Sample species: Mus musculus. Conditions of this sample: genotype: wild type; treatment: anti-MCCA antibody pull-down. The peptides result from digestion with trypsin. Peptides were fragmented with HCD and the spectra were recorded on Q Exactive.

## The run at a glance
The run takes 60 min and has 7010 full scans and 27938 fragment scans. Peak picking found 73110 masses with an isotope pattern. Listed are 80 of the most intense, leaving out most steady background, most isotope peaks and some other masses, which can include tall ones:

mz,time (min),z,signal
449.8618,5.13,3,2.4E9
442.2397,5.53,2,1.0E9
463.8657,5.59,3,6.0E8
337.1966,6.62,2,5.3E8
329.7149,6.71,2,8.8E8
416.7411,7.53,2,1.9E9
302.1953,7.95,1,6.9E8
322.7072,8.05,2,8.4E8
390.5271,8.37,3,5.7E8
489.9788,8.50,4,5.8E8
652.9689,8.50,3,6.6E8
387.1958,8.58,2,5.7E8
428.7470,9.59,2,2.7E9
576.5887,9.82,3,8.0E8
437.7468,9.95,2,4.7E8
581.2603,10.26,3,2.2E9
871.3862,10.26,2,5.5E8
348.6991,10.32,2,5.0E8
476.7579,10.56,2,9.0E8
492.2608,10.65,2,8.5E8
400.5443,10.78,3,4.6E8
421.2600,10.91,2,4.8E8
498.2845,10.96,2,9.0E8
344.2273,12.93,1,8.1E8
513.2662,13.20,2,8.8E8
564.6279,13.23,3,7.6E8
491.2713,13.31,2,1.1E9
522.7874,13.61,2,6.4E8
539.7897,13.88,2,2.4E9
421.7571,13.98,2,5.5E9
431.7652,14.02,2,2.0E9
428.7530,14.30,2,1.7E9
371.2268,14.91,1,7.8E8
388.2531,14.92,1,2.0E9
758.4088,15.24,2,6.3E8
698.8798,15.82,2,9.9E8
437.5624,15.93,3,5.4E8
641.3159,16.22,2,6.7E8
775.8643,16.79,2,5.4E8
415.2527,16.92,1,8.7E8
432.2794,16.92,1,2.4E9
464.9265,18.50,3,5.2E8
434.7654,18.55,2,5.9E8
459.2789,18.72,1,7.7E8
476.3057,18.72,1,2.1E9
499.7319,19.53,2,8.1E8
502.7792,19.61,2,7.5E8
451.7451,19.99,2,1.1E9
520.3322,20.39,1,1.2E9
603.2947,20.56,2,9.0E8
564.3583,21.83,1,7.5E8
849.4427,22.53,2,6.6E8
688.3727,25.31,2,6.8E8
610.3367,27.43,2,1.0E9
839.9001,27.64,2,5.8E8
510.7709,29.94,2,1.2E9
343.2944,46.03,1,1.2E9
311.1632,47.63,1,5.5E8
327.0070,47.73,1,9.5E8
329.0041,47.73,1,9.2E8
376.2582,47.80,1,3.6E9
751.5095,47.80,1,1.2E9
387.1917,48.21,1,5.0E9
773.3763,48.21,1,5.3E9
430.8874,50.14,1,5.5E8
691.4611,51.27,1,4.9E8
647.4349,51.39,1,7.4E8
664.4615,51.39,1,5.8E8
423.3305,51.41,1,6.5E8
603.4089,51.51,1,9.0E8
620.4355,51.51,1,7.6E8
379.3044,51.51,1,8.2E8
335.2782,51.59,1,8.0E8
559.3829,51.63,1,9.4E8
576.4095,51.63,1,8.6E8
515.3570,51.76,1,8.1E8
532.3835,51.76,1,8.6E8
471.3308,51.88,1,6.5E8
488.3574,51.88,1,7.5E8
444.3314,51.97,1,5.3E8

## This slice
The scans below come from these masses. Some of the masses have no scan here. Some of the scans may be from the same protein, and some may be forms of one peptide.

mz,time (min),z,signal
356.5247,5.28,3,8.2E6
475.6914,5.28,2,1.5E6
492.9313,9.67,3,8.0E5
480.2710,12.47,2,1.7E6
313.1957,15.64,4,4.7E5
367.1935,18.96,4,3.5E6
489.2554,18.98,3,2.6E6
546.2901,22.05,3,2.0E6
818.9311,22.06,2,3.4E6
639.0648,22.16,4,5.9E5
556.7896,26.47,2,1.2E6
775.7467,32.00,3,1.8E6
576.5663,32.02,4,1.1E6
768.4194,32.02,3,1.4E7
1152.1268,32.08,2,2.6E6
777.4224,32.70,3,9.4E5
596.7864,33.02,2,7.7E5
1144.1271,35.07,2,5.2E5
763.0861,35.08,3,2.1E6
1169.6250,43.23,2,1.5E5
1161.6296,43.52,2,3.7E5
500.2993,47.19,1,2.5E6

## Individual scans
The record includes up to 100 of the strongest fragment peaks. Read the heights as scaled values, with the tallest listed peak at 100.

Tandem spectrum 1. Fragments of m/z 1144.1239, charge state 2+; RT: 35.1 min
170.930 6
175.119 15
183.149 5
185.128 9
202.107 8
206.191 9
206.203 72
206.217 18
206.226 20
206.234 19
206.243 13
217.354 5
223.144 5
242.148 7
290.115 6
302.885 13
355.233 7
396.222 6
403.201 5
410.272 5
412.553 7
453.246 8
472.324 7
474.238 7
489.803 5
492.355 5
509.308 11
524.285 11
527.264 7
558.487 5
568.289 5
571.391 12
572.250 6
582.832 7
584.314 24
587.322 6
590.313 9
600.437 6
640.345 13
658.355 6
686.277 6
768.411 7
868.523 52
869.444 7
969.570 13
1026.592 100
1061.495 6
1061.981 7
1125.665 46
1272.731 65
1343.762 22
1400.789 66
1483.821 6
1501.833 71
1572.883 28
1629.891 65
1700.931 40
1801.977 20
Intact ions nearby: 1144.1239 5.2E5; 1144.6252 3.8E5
Proposed sequence: ALIGMTAGATGAFVGTPAEVALIR
Conf.: very high
Protein: Mitochondrial 2-oxoglutarate/malate carrier protein (Slc25a11, Q9CR62)
Peak identities: {"y1+": 175.119, "b2+": 185.128, "internal-GMT": 290.115, "b4+": 355.233, "internal-IGMT": 403.201, "y4+": 472.324, "y5+": 571.391, "b6+": 587.322, "b7-H2O+": 640.345, "b7+": 658.355, "b9-H2O+": 768.411, "y8+": 868.523, "y9+": 969.570, "y10+": 1026.592, "y11+": 1125.665, "y12+": 1272.731, "y13+": 1343.762, "y14+": 1400.789, "y15-H2O+": 1483.821, "y15+": 1501.833, "y16+": 1572.883, "y17+": 1629.891, "y18+": 1700.931, "y19+": 1801.977}

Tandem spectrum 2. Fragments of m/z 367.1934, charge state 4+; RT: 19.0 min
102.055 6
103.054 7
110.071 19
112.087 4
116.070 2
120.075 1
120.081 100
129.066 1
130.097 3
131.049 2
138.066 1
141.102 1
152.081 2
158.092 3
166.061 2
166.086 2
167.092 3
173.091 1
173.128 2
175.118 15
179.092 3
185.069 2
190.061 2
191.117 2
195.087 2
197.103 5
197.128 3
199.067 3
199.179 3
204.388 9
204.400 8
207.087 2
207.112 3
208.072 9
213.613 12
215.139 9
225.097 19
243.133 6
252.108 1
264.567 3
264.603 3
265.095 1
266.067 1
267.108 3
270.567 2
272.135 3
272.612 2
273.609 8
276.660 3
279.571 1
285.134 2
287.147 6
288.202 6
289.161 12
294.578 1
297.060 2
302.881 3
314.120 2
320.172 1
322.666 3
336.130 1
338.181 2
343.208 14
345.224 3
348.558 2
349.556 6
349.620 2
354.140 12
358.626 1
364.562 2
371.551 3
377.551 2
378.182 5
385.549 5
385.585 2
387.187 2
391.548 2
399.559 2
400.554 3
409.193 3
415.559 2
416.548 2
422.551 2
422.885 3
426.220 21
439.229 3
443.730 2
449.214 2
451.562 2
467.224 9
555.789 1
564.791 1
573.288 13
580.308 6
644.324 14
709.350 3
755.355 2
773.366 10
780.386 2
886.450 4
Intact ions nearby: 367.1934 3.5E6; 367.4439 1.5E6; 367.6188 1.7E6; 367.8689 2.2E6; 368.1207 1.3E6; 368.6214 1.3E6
Proposed sequence: LSHELLEAFHNR
Conf.: very high
Protein: Small ribosomal subunit protein uS7m (Mrps7, Q80X85)
Peak identities: {"imm. E": 102.055, "imm. H": 110.071, "imm. R-NH3": 112.087, "imm. F": 120.081, "y1-NH3+": 158.092, "a2+": 173.128, "y1+": 175.118, "internal-SH-CO": 197.103, "internal-SH-H2O": 207.087, "y3++": 213.613, "internal-EL-CO": 215.139, "internal-SH": 225.097, "internal-EL": 243.133, "internal-HN": 252.108, "internal-HE": 267.108, "y2-NH3+": 272.135, "internal-FH": 285.134, "y4++": 287.147, "y2+": 289.161, "b3-H2O+": 320.172, "y5++": 322.666, "internal-SHE-H2O": 336.130, "b3+": 338.181, "internal-SHE": 354.140, "y6-H2O++": 378.182, "y6++": 387.187, "y3-NH3+": 409.193, "y10+++": 422.551, "y10+++ isotope": 422.885, "y3+": 426.220, "a4+": 439.229, "y7++": 443.730, "b4-H2O+": 449.214, "y11+++": 451.562, "b4+": 467.224, "y9-H2O++": 555.789, "y9++": 564.791, "y4+": 573.288, "b5+": 580.308, "y5+": 644.324, "y6-H2O+": 755.355, "y6+": 773.366, "y7+": 886.450}

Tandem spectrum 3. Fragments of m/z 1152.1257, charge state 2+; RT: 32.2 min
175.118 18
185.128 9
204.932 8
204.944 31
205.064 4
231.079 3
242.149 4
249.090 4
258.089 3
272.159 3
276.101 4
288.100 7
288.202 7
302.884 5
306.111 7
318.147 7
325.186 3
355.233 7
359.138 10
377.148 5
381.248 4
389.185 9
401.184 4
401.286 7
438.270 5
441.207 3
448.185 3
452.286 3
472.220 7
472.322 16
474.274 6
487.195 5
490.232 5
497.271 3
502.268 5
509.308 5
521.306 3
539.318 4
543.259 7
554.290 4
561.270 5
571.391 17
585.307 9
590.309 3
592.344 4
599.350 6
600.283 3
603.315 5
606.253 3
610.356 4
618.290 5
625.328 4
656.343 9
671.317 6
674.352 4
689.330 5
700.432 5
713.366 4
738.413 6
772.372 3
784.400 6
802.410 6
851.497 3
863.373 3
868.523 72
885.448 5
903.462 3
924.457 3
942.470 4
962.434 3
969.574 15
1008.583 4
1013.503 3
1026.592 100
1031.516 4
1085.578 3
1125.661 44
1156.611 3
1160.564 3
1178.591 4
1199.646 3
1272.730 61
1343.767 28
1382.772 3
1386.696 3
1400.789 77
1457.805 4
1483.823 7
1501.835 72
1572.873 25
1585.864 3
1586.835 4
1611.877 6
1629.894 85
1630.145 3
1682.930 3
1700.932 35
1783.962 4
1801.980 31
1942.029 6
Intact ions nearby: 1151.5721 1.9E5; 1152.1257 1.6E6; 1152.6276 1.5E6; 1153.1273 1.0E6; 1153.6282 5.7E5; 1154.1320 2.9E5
Compared with scan 1, the neutral mass is about 16.00 Da heavier. The peaks in common include that scan's y12+, y13+, y14+, y15+, y16+, y17+, y18+ and y19+. Shifted by that mass: scan 1's b6+ to 603.315, b7+ to 674.352.
Proposed sequence: ALIGM(ox)TAGATGAFVGTPAEVALIR
Conf.: very high
Protein: Mitochondrial 2-oxoglutarate/malate carrier protein (Slc25a11, Q9CR62)
Peak identities: {"y1+": 175.118, "b2+": 185.128, "internal-GM(ox)": 205.064, "internal-M(ox)T-H2O": 231.079, "internal-M(ox)T": 249.090, "internal-GM(ox)T-H2O": 288.100, "y2+": 288.202, "internal-GM(ox)T": 306.111, "internal-IGM(ox)": 318.147, "b4+": 355.233, "internal-GM(ox)TA": 377.148, "y3+": 401.286, "b5-CH4SO+": 438.270, "y4+": 472.322, "a5+": 474.274, "b5+": 502.268, "b6-CH4SO+": 539.318, "y5+": 571.391, "b6-H2O+": 585.307, "b6+": 603.315, "b7-CH4SO+": 610.356, "b7-H2O+": 656.343, "b7+": 674.352, "y6+": 700.432, "b8-H2O+": 713.366, "b9-CH4SO+": 738.413, "b9-H2O+": 784.400, "b9+": 802.410, "y8-NH3+": 851.497, "y8+": 868.523, "b10-H2O+": 885.448, "b10+": 903.462, "b11-H2O+": 942.470, "y9+": 969.574, "y10-H2O+": 1008.583, "b12-H2O+": 1013.503, "y10+": 1026.592, "b12+": 1031.516, "y11+": 1125.661, "b13-H2O+": 1160.564, "b13+": 1178.591, "y12+": 1272.730, "y13+": 1343.767, "y14-H2O+": 1382.772, "y14+": 1400.789, "y15-H2O+": 1483.823, "y15+": 1501.835, "y16+": 1572.873, "y17-H2O+": 1611.877, "y17+": 1629.894, "y18-H2O+": 1682.930, "y18+": 1700.932, "y19-H2O+": 1783.962, "y19+": 1801.980, "y21-CH4SO+": 1942.029}

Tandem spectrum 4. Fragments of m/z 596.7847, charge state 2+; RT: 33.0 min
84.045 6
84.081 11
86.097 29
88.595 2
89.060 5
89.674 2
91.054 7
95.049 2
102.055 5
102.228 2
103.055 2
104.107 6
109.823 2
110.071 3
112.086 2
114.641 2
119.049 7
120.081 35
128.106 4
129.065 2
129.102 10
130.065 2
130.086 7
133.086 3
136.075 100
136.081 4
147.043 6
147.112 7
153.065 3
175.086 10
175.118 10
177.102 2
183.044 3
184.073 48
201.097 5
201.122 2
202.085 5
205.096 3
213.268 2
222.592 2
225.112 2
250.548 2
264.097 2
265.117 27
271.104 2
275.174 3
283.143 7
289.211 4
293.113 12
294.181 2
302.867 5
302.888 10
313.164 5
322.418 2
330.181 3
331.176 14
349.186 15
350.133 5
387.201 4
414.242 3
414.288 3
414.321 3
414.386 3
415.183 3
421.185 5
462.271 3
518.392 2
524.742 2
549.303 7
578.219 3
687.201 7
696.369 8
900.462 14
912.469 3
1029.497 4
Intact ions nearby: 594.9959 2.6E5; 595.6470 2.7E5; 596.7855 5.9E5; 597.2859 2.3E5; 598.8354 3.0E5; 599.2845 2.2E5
Proposed sequence: YEGFFSLW(ox)K
Conf.: high
Protein: Mitochondrial 2-oxoglutarate/malate carrier protein (Slc25a11, Q9CR62)
Peak identities: {"imm. E-H2O": 84.045, "imm. K-NH3": 84.081, "imm. L/I": 86.097, "imm. E": 102.055, "imm. F": 120.081, "y1-H2O+": 129.102, "y1-NH3+": 130.086, "imm. Y": 136.075, "y1+": 147.112, "internal-GF-CO": 177.102, "internal-SL": 201.122, "internal-GF": 205.096, "a2+": 265.117, "b2+": 293.113, "y2-H2O+": 331.176, "y2+": 349.186, "b3+": 350.133, "y3+": 462.271, "y4+": 549.303, "y5+": 696.369, "y7+": 900.462, "y8+": 1029.497}

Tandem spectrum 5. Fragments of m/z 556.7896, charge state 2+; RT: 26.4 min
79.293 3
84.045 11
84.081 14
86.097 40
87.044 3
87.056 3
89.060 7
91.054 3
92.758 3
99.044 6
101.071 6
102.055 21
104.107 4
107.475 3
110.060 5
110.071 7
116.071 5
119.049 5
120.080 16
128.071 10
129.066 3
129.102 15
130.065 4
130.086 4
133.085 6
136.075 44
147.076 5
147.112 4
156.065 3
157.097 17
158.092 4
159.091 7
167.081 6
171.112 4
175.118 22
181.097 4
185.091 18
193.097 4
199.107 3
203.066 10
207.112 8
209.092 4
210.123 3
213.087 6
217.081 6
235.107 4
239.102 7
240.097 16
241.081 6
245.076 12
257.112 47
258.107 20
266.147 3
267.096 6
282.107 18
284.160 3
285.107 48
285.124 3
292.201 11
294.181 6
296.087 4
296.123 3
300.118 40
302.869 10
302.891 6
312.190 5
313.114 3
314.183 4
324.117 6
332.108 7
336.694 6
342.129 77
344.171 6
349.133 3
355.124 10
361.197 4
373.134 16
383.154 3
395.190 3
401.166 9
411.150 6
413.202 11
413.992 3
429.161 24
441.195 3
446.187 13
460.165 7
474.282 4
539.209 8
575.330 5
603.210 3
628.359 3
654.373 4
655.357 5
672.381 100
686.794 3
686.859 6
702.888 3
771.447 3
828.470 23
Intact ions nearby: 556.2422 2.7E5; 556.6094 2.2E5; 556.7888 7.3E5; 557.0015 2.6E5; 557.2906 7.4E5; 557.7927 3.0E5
Proposed sequence: (+26)-EEGVPTLWR
Conf.: high
Protein: Mitochondrial 2-oxoglutarate/malate carrier protein (Slc25a11, Q9CR62)
Peak identities: {"imm. E-H2O": 84.045, "imm. L/I": 86.097, "imm. E": 102.055, "a1+": 128.071, "internal-GV-CO": 129.102, "b1+": 156.065, "internal-GV": 157.097, "y1-NH3+": 158.092, "imm. W": 159.091, "internal-PT-CO": 171.112, "y1+": 175.118, "internal-PT-H2O": 181.097, "internal-PT": 199.107, "a2+": 257.112, "b2-H2O+": 267.096, "b2+": 285.107, "internal-PTL-H2O": 294.181, "internal-PTL": 312.190, "b3-H2O+": 324.117, "y5++": 336.694, "b3+": 342.129, "y2-NH3+": 344.171, "y2+": 361.197, "a4+": 413.202, "b4+": 441.195, "y3+": 474.282, "y4+": 575.330, "y5-H2O+": 654.373, "y5-NH3+": 655.357, "y5+": 672.381, "y6+": 771.447, "y7+": 828.470}

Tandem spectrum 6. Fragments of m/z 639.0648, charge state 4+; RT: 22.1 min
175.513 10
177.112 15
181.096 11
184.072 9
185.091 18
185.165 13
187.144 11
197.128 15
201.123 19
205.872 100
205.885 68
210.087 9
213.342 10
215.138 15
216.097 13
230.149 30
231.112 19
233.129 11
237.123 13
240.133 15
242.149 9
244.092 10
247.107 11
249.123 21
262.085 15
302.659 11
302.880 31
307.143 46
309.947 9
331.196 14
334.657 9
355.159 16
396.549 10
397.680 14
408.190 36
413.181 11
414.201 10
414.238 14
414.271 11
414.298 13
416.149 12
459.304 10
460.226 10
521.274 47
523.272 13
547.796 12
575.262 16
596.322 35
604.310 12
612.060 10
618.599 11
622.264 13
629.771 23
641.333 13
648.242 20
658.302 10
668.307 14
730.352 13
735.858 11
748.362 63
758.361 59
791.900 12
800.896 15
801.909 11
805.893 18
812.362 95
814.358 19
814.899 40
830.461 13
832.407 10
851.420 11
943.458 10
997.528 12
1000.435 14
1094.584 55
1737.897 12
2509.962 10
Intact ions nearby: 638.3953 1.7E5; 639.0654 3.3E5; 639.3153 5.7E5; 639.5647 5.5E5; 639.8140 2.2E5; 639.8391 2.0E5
Proposed sequence: TKTEDM(ox)ISQLHTNLLGSM(ox)LTC(cam)K
Conf.: high
Protein: 3-oxoacyl-[acyl-carrier-protein] reductase (Cbr4, Q91VT4)
Peak identities: {"b2+": 230.149, "y5-CH4SO++": 302.659, "y2+": 307.143, "b3+": 331.196, "y5++": 334.657, "y7-H2O++": 397.680, "y3+": 408.190, "y4+": 521.274, "b5+": 575.262, "y5-CH4SO+": 604.310, "b6-CH4SO+": 658.302, "y5+": 668.307, "y7-CH4SO+": 748.362, "b13++": 758.361, "b14-H2O++": 805.893, "y7+": 812.362, "b14++": 814.899, "y15-NH3++": 851.420, "b17++": 943.458}

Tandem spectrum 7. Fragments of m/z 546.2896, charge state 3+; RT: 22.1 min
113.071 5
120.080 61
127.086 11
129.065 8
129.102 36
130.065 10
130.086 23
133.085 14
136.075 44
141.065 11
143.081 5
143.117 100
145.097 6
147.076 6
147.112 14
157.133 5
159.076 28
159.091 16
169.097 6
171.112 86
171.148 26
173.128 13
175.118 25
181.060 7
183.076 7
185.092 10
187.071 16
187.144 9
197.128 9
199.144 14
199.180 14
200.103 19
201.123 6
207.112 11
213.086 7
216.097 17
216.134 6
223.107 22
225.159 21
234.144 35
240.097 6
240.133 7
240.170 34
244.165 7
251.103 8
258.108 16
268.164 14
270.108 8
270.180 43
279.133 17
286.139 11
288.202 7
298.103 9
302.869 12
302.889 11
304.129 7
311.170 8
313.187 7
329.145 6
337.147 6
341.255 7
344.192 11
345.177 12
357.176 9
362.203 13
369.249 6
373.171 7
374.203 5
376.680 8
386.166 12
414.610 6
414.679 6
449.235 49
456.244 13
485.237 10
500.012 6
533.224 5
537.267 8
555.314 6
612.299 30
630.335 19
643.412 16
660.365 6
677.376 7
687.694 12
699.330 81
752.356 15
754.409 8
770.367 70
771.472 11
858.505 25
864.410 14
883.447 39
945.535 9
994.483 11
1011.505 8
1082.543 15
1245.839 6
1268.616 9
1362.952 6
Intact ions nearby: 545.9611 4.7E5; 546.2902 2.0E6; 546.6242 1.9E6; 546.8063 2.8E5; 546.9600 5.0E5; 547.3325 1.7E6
Proposed sequence: AVVVN(deam)AAQLASYSQSK
Conf.: high
Protein: Mitochondrial 2-oxoglutarate/malate carrier protein (Slc25a11, Q9CR62)
Peak identities: {"y1-H2O+": 129.102, "y1-NH3+": 130.086, "imm. Y": 136.075, "internal-AS-H2O": 141.065, "internal-AA": 143.081, "a2+": 143.117, "y1+": 147.112, "internal-AS": 159.076, "b2+": 171.112, "internal-VV-CO": 171.148, "internal-N(deam)A": 187.071, "internal-VV": 199.144, "internal-AQ": 200.103, "internal-SQ": 216.097, "y2-H2O+": 216.134, "internal-SY-CO": 223.107, "y2+": 234.144, "internal-SY": 251.103, "internal-N(deam)AA": 258.108, "b3+": 270.180, "internal-VN(deam)A": 286.139, "internal-AQL": 313.187, "a4+": 341.255, "y3-H2O+": 344.192, "y3-NH3+": 345.177, "internal-VN(deam)AA": 357.176, "y3+": 362.203, "b4+": 369.249, "y7-H2O++": 376.680, "internal-N(deam)AAQ": 386.166, "y4+": 449.235, "b6+": 555.314, "y5+": 612.299, "y6+": 699.330, "y7-H2O+": 752.356, "b8+": 754.409, "y7+": 770.367, "y8+": 883.447, "y9-NH3+": 994.483, "y9+": 1011.505, "y10+": 1082.543, "y12+": 1268.616}

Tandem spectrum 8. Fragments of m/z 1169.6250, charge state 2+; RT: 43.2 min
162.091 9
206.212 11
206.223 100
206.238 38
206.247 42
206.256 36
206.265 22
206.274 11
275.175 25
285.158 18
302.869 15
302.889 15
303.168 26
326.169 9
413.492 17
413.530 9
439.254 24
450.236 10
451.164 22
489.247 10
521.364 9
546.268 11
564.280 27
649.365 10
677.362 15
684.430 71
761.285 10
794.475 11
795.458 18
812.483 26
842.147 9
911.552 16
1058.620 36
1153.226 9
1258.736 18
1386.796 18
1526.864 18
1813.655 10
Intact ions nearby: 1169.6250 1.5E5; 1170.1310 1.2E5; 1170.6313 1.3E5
Proposed sequence: (ac)-FLFGGLAGM(ox)GATVFVQPLDLVK
Conf.: very low
Protein: Mitochondrial 2-oxoglutarate/malate carrier protein (Slc25a11, Q9CR62), if the peptide is right
Peak identities: {"a1+": 162.091, "a2+": 275.175, "b2-H2O+": 285.158, "b2+": 303.168, "internal-PLD": 326.169, "internal-PLDL": 439.254, "b3+": 450.236, "b4-H2O+": 489.247, "b5-H2O+": 546.268, "b5+": 564.280, "a6+": 649.365, "b6+": 677.362, "y6+": 684.430, "y7-H2O+": 794.475, "y7-NH3+": 795.458, "y7+": 812.483, "y8+": 911.552, "y9+": 1058.620, "y11+": 1258.736, "y13+": 1386.796}

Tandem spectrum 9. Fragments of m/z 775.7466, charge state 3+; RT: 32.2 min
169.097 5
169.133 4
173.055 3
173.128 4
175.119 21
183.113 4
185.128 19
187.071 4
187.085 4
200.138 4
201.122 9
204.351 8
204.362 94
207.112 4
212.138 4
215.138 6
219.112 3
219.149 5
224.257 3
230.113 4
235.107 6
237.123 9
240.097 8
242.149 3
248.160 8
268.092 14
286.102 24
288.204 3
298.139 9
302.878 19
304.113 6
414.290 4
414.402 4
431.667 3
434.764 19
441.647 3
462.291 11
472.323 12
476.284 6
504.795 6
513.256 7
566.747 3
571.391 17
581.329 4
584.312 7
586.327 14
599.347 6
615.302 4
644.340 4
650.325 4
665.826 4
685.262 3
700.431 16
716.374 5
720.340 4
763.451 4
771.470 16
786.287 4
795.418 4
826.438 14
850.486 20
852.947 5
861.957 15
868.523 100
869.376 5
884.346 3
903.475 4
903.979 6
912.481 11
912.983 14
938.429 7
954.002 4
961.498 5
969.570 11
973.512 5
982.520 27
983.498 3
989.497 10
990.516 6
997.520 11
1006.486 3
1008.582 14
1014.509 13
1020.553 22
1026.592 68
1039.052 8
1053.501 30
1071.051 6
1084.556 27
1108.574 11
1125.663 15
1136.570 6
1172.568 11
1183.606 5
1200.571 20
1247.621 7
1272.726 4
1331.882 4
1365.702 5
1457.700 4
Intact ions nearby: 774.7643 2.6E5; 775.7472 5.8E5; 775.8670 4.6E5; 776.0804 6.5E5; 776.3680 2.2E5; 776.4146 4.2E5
Proposed sequence: none found

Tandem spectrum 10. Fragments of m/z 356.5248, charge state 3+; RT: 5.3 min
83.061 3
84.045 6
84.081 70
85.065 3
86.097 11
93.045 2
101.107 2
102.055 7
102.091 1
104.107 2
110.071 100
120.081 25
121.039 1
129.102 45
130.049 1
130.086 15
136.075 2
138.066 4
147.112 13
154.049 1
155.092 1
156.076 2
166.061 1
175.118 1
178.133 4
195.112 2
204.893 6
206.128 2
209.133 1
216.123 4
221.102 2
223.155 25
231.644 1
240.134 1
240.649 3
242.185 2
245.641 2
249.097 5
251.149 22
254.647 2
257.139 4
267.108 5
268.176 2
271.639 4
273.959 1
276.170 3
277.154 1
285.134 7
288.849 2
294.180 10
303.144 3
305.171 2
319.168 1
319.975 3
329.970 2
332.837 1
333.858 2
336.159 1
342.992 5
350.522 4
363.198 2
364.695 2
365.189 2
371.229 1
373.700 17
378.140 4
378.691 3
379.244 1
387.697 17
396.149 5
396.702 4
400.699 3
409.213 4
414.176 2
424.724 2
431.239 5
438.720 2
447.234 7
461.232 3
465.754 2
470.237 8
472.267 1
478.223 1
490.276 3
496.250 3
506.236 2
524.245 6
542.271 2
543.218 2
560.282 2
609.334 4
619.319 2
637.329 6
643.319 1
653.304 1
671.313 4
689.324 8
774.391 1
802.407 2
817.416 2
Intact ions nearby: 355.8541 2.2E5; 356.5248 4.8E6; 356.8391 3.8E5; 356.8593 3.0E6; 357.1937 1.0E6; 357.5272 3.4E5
Proposed sequence: HLKEEHFK
Conf.: very high
Protein: 3-oxoacyl-[acyl-carrier-protein] reductase (Cbr4, Q91VT4)
Peak identities: {"imm. E-H2O": 84.045, "imm. K-NH3": 84.081, "imm. L/I": 86.097, "imm. K": 101.107, "imm. E": 102.055, "imm. H": 110.071, "imm. F": 120.081, "y1-H2O+": 129.102, "y1-NH3+": 130.086, "y1+": 147.112, "y3++": 216.123, "a2+": 223.155, "internal-LK": 242.185, "b4-H2O++": 245.641, "internal-EH-H2O": 249.097, "b2+": 251.149, "b4++": 254.647, "internal-HF-CO": 257.139, "internal-EH": 267.108, "y4-H2O++": 271.639, "y2-H2O+": 276.170, "y2-NH3+": 277.154, "internal-HF": 285.134, "y2+": 294.180, "b5++": 319.168, "y5-H2O++": 336.159, "prec-H2O+++": 350.522, "internal-LKE": 371.229, "internal-EEH-H2O": 378.140, "b6-H2O++": 378.691, "b3+": 379.244, "b6++": 387.697, "internal-EEH": 396.149, "y6-NH3++": 400.699, "y6++": 409.213, "internal-EHF": 414.176, "y3+": 431.239, "b7++": 461.232, "y7++": 465.754, "b4-H2O+": 490.276, "internal-KEEH": 524.245, "y4-H2O+": 542.271, "internal-EEHF": 543.218, "y4+": 560.282, "a5+": 609.334, "b5-H2O+": 619.319, "b5+": 637.329, "y5-H2O+": 671.313, "y5+": 689.324, "b6+": 774.391, "y6+": 817.416}

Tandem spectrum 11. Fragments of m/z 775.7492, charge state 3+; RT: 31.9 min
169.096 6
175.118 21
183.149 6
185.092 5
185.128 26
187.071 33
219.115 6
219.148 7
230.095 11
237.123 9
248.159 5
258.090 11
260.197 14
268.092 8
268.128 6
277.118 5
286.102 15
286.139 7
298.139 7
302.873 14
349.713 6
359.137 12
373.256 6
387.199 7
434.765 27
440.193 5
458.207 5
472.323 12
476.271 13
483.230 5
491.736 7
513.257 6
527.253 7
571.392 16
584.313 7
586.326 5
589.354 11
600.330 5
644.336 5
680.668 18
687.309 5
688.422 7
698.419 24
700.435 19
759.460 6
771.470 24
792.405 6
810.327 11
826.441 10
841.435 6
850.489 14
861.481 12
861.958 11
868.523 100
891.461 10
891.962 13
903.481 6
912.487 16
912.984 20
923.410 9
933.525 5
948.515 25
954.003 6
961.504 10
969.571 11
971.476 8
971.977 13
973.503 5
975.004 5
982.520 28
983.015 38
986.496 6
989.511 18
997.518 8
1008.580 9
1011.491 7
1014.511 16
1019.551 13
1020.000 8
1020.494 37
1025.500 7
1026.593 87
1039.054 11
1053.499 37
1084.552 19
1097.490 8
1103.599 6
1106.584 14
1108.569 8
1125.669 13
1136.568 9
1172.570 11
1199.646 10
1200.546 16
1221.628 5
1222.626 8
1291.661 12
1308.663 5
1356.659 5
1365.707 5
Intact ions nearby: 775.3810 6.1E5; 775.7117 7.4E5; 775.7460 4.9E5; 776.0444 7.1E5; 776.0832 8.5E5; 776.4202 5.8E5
Proposed sequence: not identified

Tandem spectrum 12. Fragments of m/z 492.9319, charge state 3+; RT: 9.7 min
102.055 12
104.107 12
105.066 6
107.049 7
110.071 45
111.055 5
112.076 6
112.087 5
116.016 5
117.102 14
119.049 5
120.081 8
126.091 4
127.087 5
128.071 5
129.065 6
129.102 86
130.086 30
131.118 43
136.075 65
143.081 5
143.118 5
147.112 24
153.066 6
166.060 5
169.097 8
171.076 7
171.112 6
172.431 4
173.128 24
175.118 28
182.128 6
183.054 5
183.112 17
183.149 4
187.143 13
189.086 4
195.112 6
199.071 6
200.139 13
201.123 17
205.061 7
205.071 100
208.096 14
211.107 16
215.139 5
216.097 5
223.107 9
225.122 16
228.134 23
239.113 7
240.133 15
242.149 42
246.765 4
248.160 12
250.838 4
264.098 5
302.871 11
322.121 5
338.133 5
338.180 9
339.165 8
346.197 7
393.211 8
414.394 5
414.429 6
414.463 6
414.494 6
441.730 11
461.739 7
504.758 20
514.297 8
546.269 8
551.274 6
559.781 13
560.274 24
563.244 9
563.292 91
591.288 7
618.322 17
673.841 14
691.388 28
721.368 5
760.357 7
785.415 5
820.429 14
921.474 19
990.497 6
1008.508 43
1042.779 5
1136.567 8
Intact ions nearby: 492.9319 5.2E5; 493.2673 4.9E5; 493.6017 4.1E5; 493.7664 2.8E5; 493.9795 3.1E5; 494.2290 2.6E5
Proposed sequence: LQVQSTEKPQYR
Conf.: very high
Protein: Mitochondrial basic amino acids transporter (Slc25a29, Q8BL03)
Peak identities: {"imm. E": 102.055, "imm. R-NH3": 112.087, "imm. Y": 136.075, "y1+": 175.118, "b2-NH3+": 225.122, "b2+": 242.149, "y2+": 338.180, "y5++": 346.197, "y8++": 504.758, "y4-NH3+": 546.269, "y9-H2O++": 559.781, "y9-NH3++": 560.274, "y4+": 563.292, "y10++": 618.322, "y11-NH3++": 673.841, "y5+": 691.388, "y6+": 820.429, "y7+": 921.474, "y8-H2O+": 990.497, "y8+": 1008.508, "y9+": 1136.567}

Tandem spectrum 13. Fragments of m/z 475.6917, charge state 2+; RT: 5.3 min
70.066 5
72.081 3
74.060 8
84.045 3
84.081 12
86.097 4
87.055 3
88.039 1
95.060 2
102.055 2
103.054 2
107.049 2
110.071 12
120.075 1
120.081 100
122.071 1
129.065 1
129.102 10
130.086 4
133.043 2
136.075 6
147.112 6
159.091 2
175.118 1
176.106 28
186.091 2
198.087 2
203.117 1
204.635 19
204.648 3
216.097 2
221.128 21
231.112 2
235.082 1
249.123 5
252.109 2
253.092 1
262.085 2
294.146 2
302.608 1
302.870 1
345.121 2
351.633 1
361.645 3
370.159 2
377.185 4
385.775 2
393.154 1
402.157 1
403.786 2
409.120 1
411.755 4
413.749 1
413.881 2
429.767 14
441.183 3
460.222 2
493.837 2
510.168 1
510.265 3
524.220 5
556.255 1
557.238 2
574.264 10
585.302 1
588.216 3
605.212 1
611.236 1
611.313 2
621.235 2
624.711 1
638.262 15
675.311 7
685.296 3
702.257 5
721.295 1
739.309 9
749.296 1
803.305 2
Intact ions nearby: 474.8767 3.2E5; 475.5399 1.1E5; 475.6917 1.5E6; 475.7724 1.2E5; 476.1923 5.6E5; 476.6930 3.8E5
Proposed sequence: FTNM(ox)MM(diox)K
Conf.: very low
Other candidates: FTNM(ox)M(diox)MK (very low); FTNMM(diox)M(ox)K (very low)
Too few site-determining ions to place the modification firmly.
Protein: Small ribosomal subunit protein uS7m (Mrps7, Q80X85), if the peptide is right
Peak identities for the first candidate: {"imm. T": 74.060, "imm. K-NH3": 84.081, "imm. N": 87.055, "imm. F": 120.081, "y1-H2O+": 129.102, "y1-NH3+": 130.086, "y1+": 147.112, "a2+": 221.128, "b2-H2O+": 231.112, "b2+": 249.123, "y5++": 351.633, "y6-CH4SO++": 370.159, "y6-H2O++": 393.154, "y6++": 402.157, "y3+": 441.183, "y4-CH4SO+": 524.220, "y4+": 588.216, "y5-CH4SO+": 638.262, "y5+": 702.257, "y6-CH4SO+": 739.309, "y6+": 803.305}

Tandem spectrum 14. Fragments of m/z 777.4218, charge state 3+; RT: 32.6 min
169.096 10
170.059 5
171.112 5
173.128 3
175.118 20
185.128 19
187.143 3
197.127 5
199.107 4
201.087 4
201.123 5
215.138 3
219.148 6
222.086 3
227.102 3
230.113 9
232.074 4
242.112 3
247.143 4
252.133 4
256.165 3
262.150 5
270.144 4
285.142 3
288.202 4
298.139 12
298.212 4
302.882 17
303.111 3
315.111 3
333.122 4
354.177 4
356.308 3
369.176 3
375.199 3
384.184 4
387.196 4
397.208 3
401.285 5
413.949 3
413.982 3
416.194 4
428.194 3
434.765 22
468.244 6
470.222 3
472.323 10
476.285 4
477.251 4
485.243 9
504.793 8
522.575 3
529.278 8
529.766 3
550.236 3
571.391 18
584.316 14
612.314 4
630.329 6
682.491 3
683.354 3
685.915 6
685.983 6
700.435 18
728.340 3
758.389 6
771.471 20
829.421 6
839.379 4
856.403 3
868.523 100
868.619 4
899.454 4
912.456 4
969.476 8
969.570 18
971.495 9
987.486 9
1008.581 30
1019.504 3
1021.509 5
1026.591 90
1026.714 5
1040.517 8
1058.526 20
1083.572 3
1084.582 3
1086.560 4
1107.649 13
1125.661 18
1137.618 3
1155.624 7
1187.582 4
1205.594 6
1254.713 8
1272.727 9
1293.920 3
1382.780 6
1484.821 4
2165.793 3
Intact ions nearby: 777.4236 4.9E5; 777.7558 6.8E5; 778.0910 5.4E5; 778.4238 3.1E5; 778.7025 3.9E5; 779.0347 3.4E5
Proposed sequence: unassigned

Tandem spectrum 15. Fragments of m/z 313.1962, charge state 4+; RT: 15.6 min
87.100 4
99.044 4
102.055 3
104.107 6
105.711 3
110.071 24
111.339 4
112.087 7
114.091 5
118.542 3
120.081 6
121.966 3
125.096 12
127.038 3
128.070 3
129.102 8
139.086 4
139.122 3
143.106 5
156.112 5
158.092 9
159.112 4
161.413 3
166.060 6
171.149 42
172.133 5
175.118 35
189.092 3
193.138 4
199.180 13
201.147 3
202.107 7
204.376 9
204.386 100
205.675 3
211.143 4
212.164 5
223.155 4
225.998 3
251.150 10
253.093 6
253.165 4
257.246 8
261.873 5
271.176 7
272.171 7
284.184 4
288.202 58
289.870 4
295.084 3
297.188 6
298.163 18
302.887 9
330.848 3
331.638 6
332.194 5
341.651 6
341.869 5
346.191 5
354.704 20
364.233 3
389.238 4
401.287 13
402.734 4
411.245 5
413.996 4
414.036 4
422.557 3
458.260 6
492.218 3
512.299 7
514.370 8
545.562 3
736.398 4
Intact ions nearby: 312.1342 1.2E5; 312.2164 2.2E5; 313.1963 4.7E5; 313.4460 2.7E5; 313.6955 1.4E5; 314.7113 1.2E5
Proposed sequence: LLHDKELLLR
Conf.: very high
Protein: NAD-dependent protein deacetylase sirtuin-3 (Sirt3, Q8R104)
Peak identities: {"imm. E": 102.055, "imm. H": 110.071, "imm. R-NH3": 112.087, "y1-NH3+": 158.092, "y1+": 175.118, "a2+": 199.180, "y3++": 201.147, "y2-NH3+": 271.176, "y2+": 288.202, "y8+++": 341.869, "b3+": 364.233, "y3+": 401.287, "y8++": 512.299, "y4+": 514.370, "b6+": 736.398}

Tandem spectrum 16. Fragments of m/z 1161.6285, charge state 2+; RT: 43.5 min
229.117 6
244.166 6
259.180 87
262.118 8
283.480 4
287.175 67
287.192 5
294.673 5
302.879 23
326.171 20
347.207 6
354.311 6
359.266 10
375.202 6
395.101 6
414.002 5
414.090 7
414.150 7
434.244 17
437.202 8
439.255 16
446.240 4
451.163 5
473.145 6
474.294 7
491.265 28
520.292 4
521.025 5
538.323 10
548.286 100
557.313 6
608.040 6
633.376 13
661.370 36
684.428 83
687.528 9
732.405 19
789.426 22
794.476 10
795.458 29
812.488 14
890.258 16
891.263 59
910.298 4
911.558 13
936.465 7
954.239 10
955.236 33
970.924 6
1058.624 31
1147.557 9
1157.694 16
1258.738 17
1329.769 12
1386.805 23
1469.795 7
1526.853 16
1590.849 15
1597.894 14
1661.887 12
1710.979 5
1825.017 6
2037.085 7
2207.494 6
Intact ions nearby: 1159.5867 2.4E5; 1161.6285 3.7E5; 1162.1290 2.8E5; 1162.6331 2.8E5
Proposed sequence: (+26)-FLFGGLAGM(ox)GATVFVQPLDLVK
Conf.: high
Protein: Mitochondrial 2-oxoglutarate/malate carrier protein (Slc25a11, Q9CR62)
Peak identities: {"internal-LD": 229.117, "a2+": 259.180, "internal-FGG": 262.118, "b2+": 287.175, "internal-PLD": 326.171, "y3+": 359.266, "internal-FVQ": 375.202, "b3+": 434.244, "internal-PLDL": 439.255, "y4+": 474.294, "b4+": 491.265, "a5+": 520.292, "internal-PLDLV": 538.323, "b5+": 548.286, "a6+": 633.376, "b6+": 661.370, "y6+": 684.428, "b7+": 732.405, "b8+": 789.426, "y7-H2O+": 794.476, "y7-NH3+": 795.458, "y7+": 812.488, "y8+": 911.558, "b9+": 936.465, "y9+": 1058.624, "b12-H2O+": 1147.557, "y10+": 1157.694, "y11+": 1258.738, "y12+": 1329.769, "y13+": 1386.805, "y15-CH4SO+": 1526.853, "y15+": 1590.849, "y16-CH4SO+": 1597.894, "y16+": 1661.887, "y17-CH4SO+": 1710.979, "y19-CH4SO+": 1825.017}

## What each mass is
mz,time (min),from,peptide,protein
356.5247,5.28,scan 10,HLKEEHFK,Cbr4
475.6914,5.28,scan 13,FTNM(ox)MM(diox)K (only a guess),"Mrps7, if the peptide is right"
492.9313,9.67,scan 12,LQVQSTEKPQYR,Slc25a29
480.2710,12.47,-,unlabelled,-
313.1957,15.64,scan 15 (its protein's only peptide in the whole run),LLHDKELLLR,Sirt3 (rests on one peptide)
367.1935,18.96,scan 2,LSHELLEAFHNR,Mrps7
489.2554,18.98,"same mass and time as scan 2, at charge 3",LSHELLEAFHNR,Mrps7
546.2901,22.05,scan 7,AVVVN(deam)AAQLASYSQSK,Slc25a11
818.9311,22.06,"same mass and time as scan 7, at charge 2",AVVVN(deam)AAQLASYSQSK,Slc25a11
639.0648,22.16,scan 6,TKTEDM(ox)ISQLHTNLLGSM(ox)LTC(cam)K,Cbr4
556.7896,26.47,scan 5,(+26)-EEGVPTLWR,Slc25a11
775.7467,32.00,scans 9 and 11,unlabelled,-
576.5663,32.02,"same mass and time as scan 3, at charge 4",ALIGM(ox)TAGATGAFVGTPAEVALIR,Slc25a11
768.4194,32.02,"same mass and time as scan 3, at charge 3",ALIGM(ox)TAGATGAFVGTPAEVALIR,Slc25a11
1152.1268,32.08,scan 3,ALIGM(ox)TAGATGAFVGTPAEVALIR,Slc25a11
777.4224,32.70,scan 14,unlabelled,-
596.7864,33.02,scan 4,YEGFFSLW(ox)K,Slc25a11
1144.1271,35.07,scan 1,ALIGMTAGATGAFVGTPAEVALIR,Slc25a11
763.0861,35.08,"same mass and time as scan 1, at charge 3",ALIGMTAGATGAFVGTPAEVALIR,Slc25a11
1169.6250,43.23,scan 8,(ac)-FLFGGLAGM(ox)GATVFVQPLDLVK (only a guess),"Slc25a11, if the peptide is right"
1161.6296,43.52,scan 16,(+26)-FLFGGLAGM(ox)GATVFVQPLDLVK,Slc25a11
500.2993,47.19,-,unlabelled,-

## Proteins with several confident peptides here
- Scans 1, 3, 4, 5, 7 and 16: 5 peptides of Mitochondrial 2-oxoglutarate/malate carrier protein (Slc25a11, Q9CR62). These scans cover residues 25-46, 123-146, 174-182, 191-206 and 272-280 of its 314 residues. Scan 8 may belong here too.
- Scans 6 and 10: 2 peptides of 3-oxoacyl-[acyl-carrier-protein] reductase (Cbr4, Q91VT4). These scans cover residues 95-116 and 187-194 of its 236 residues.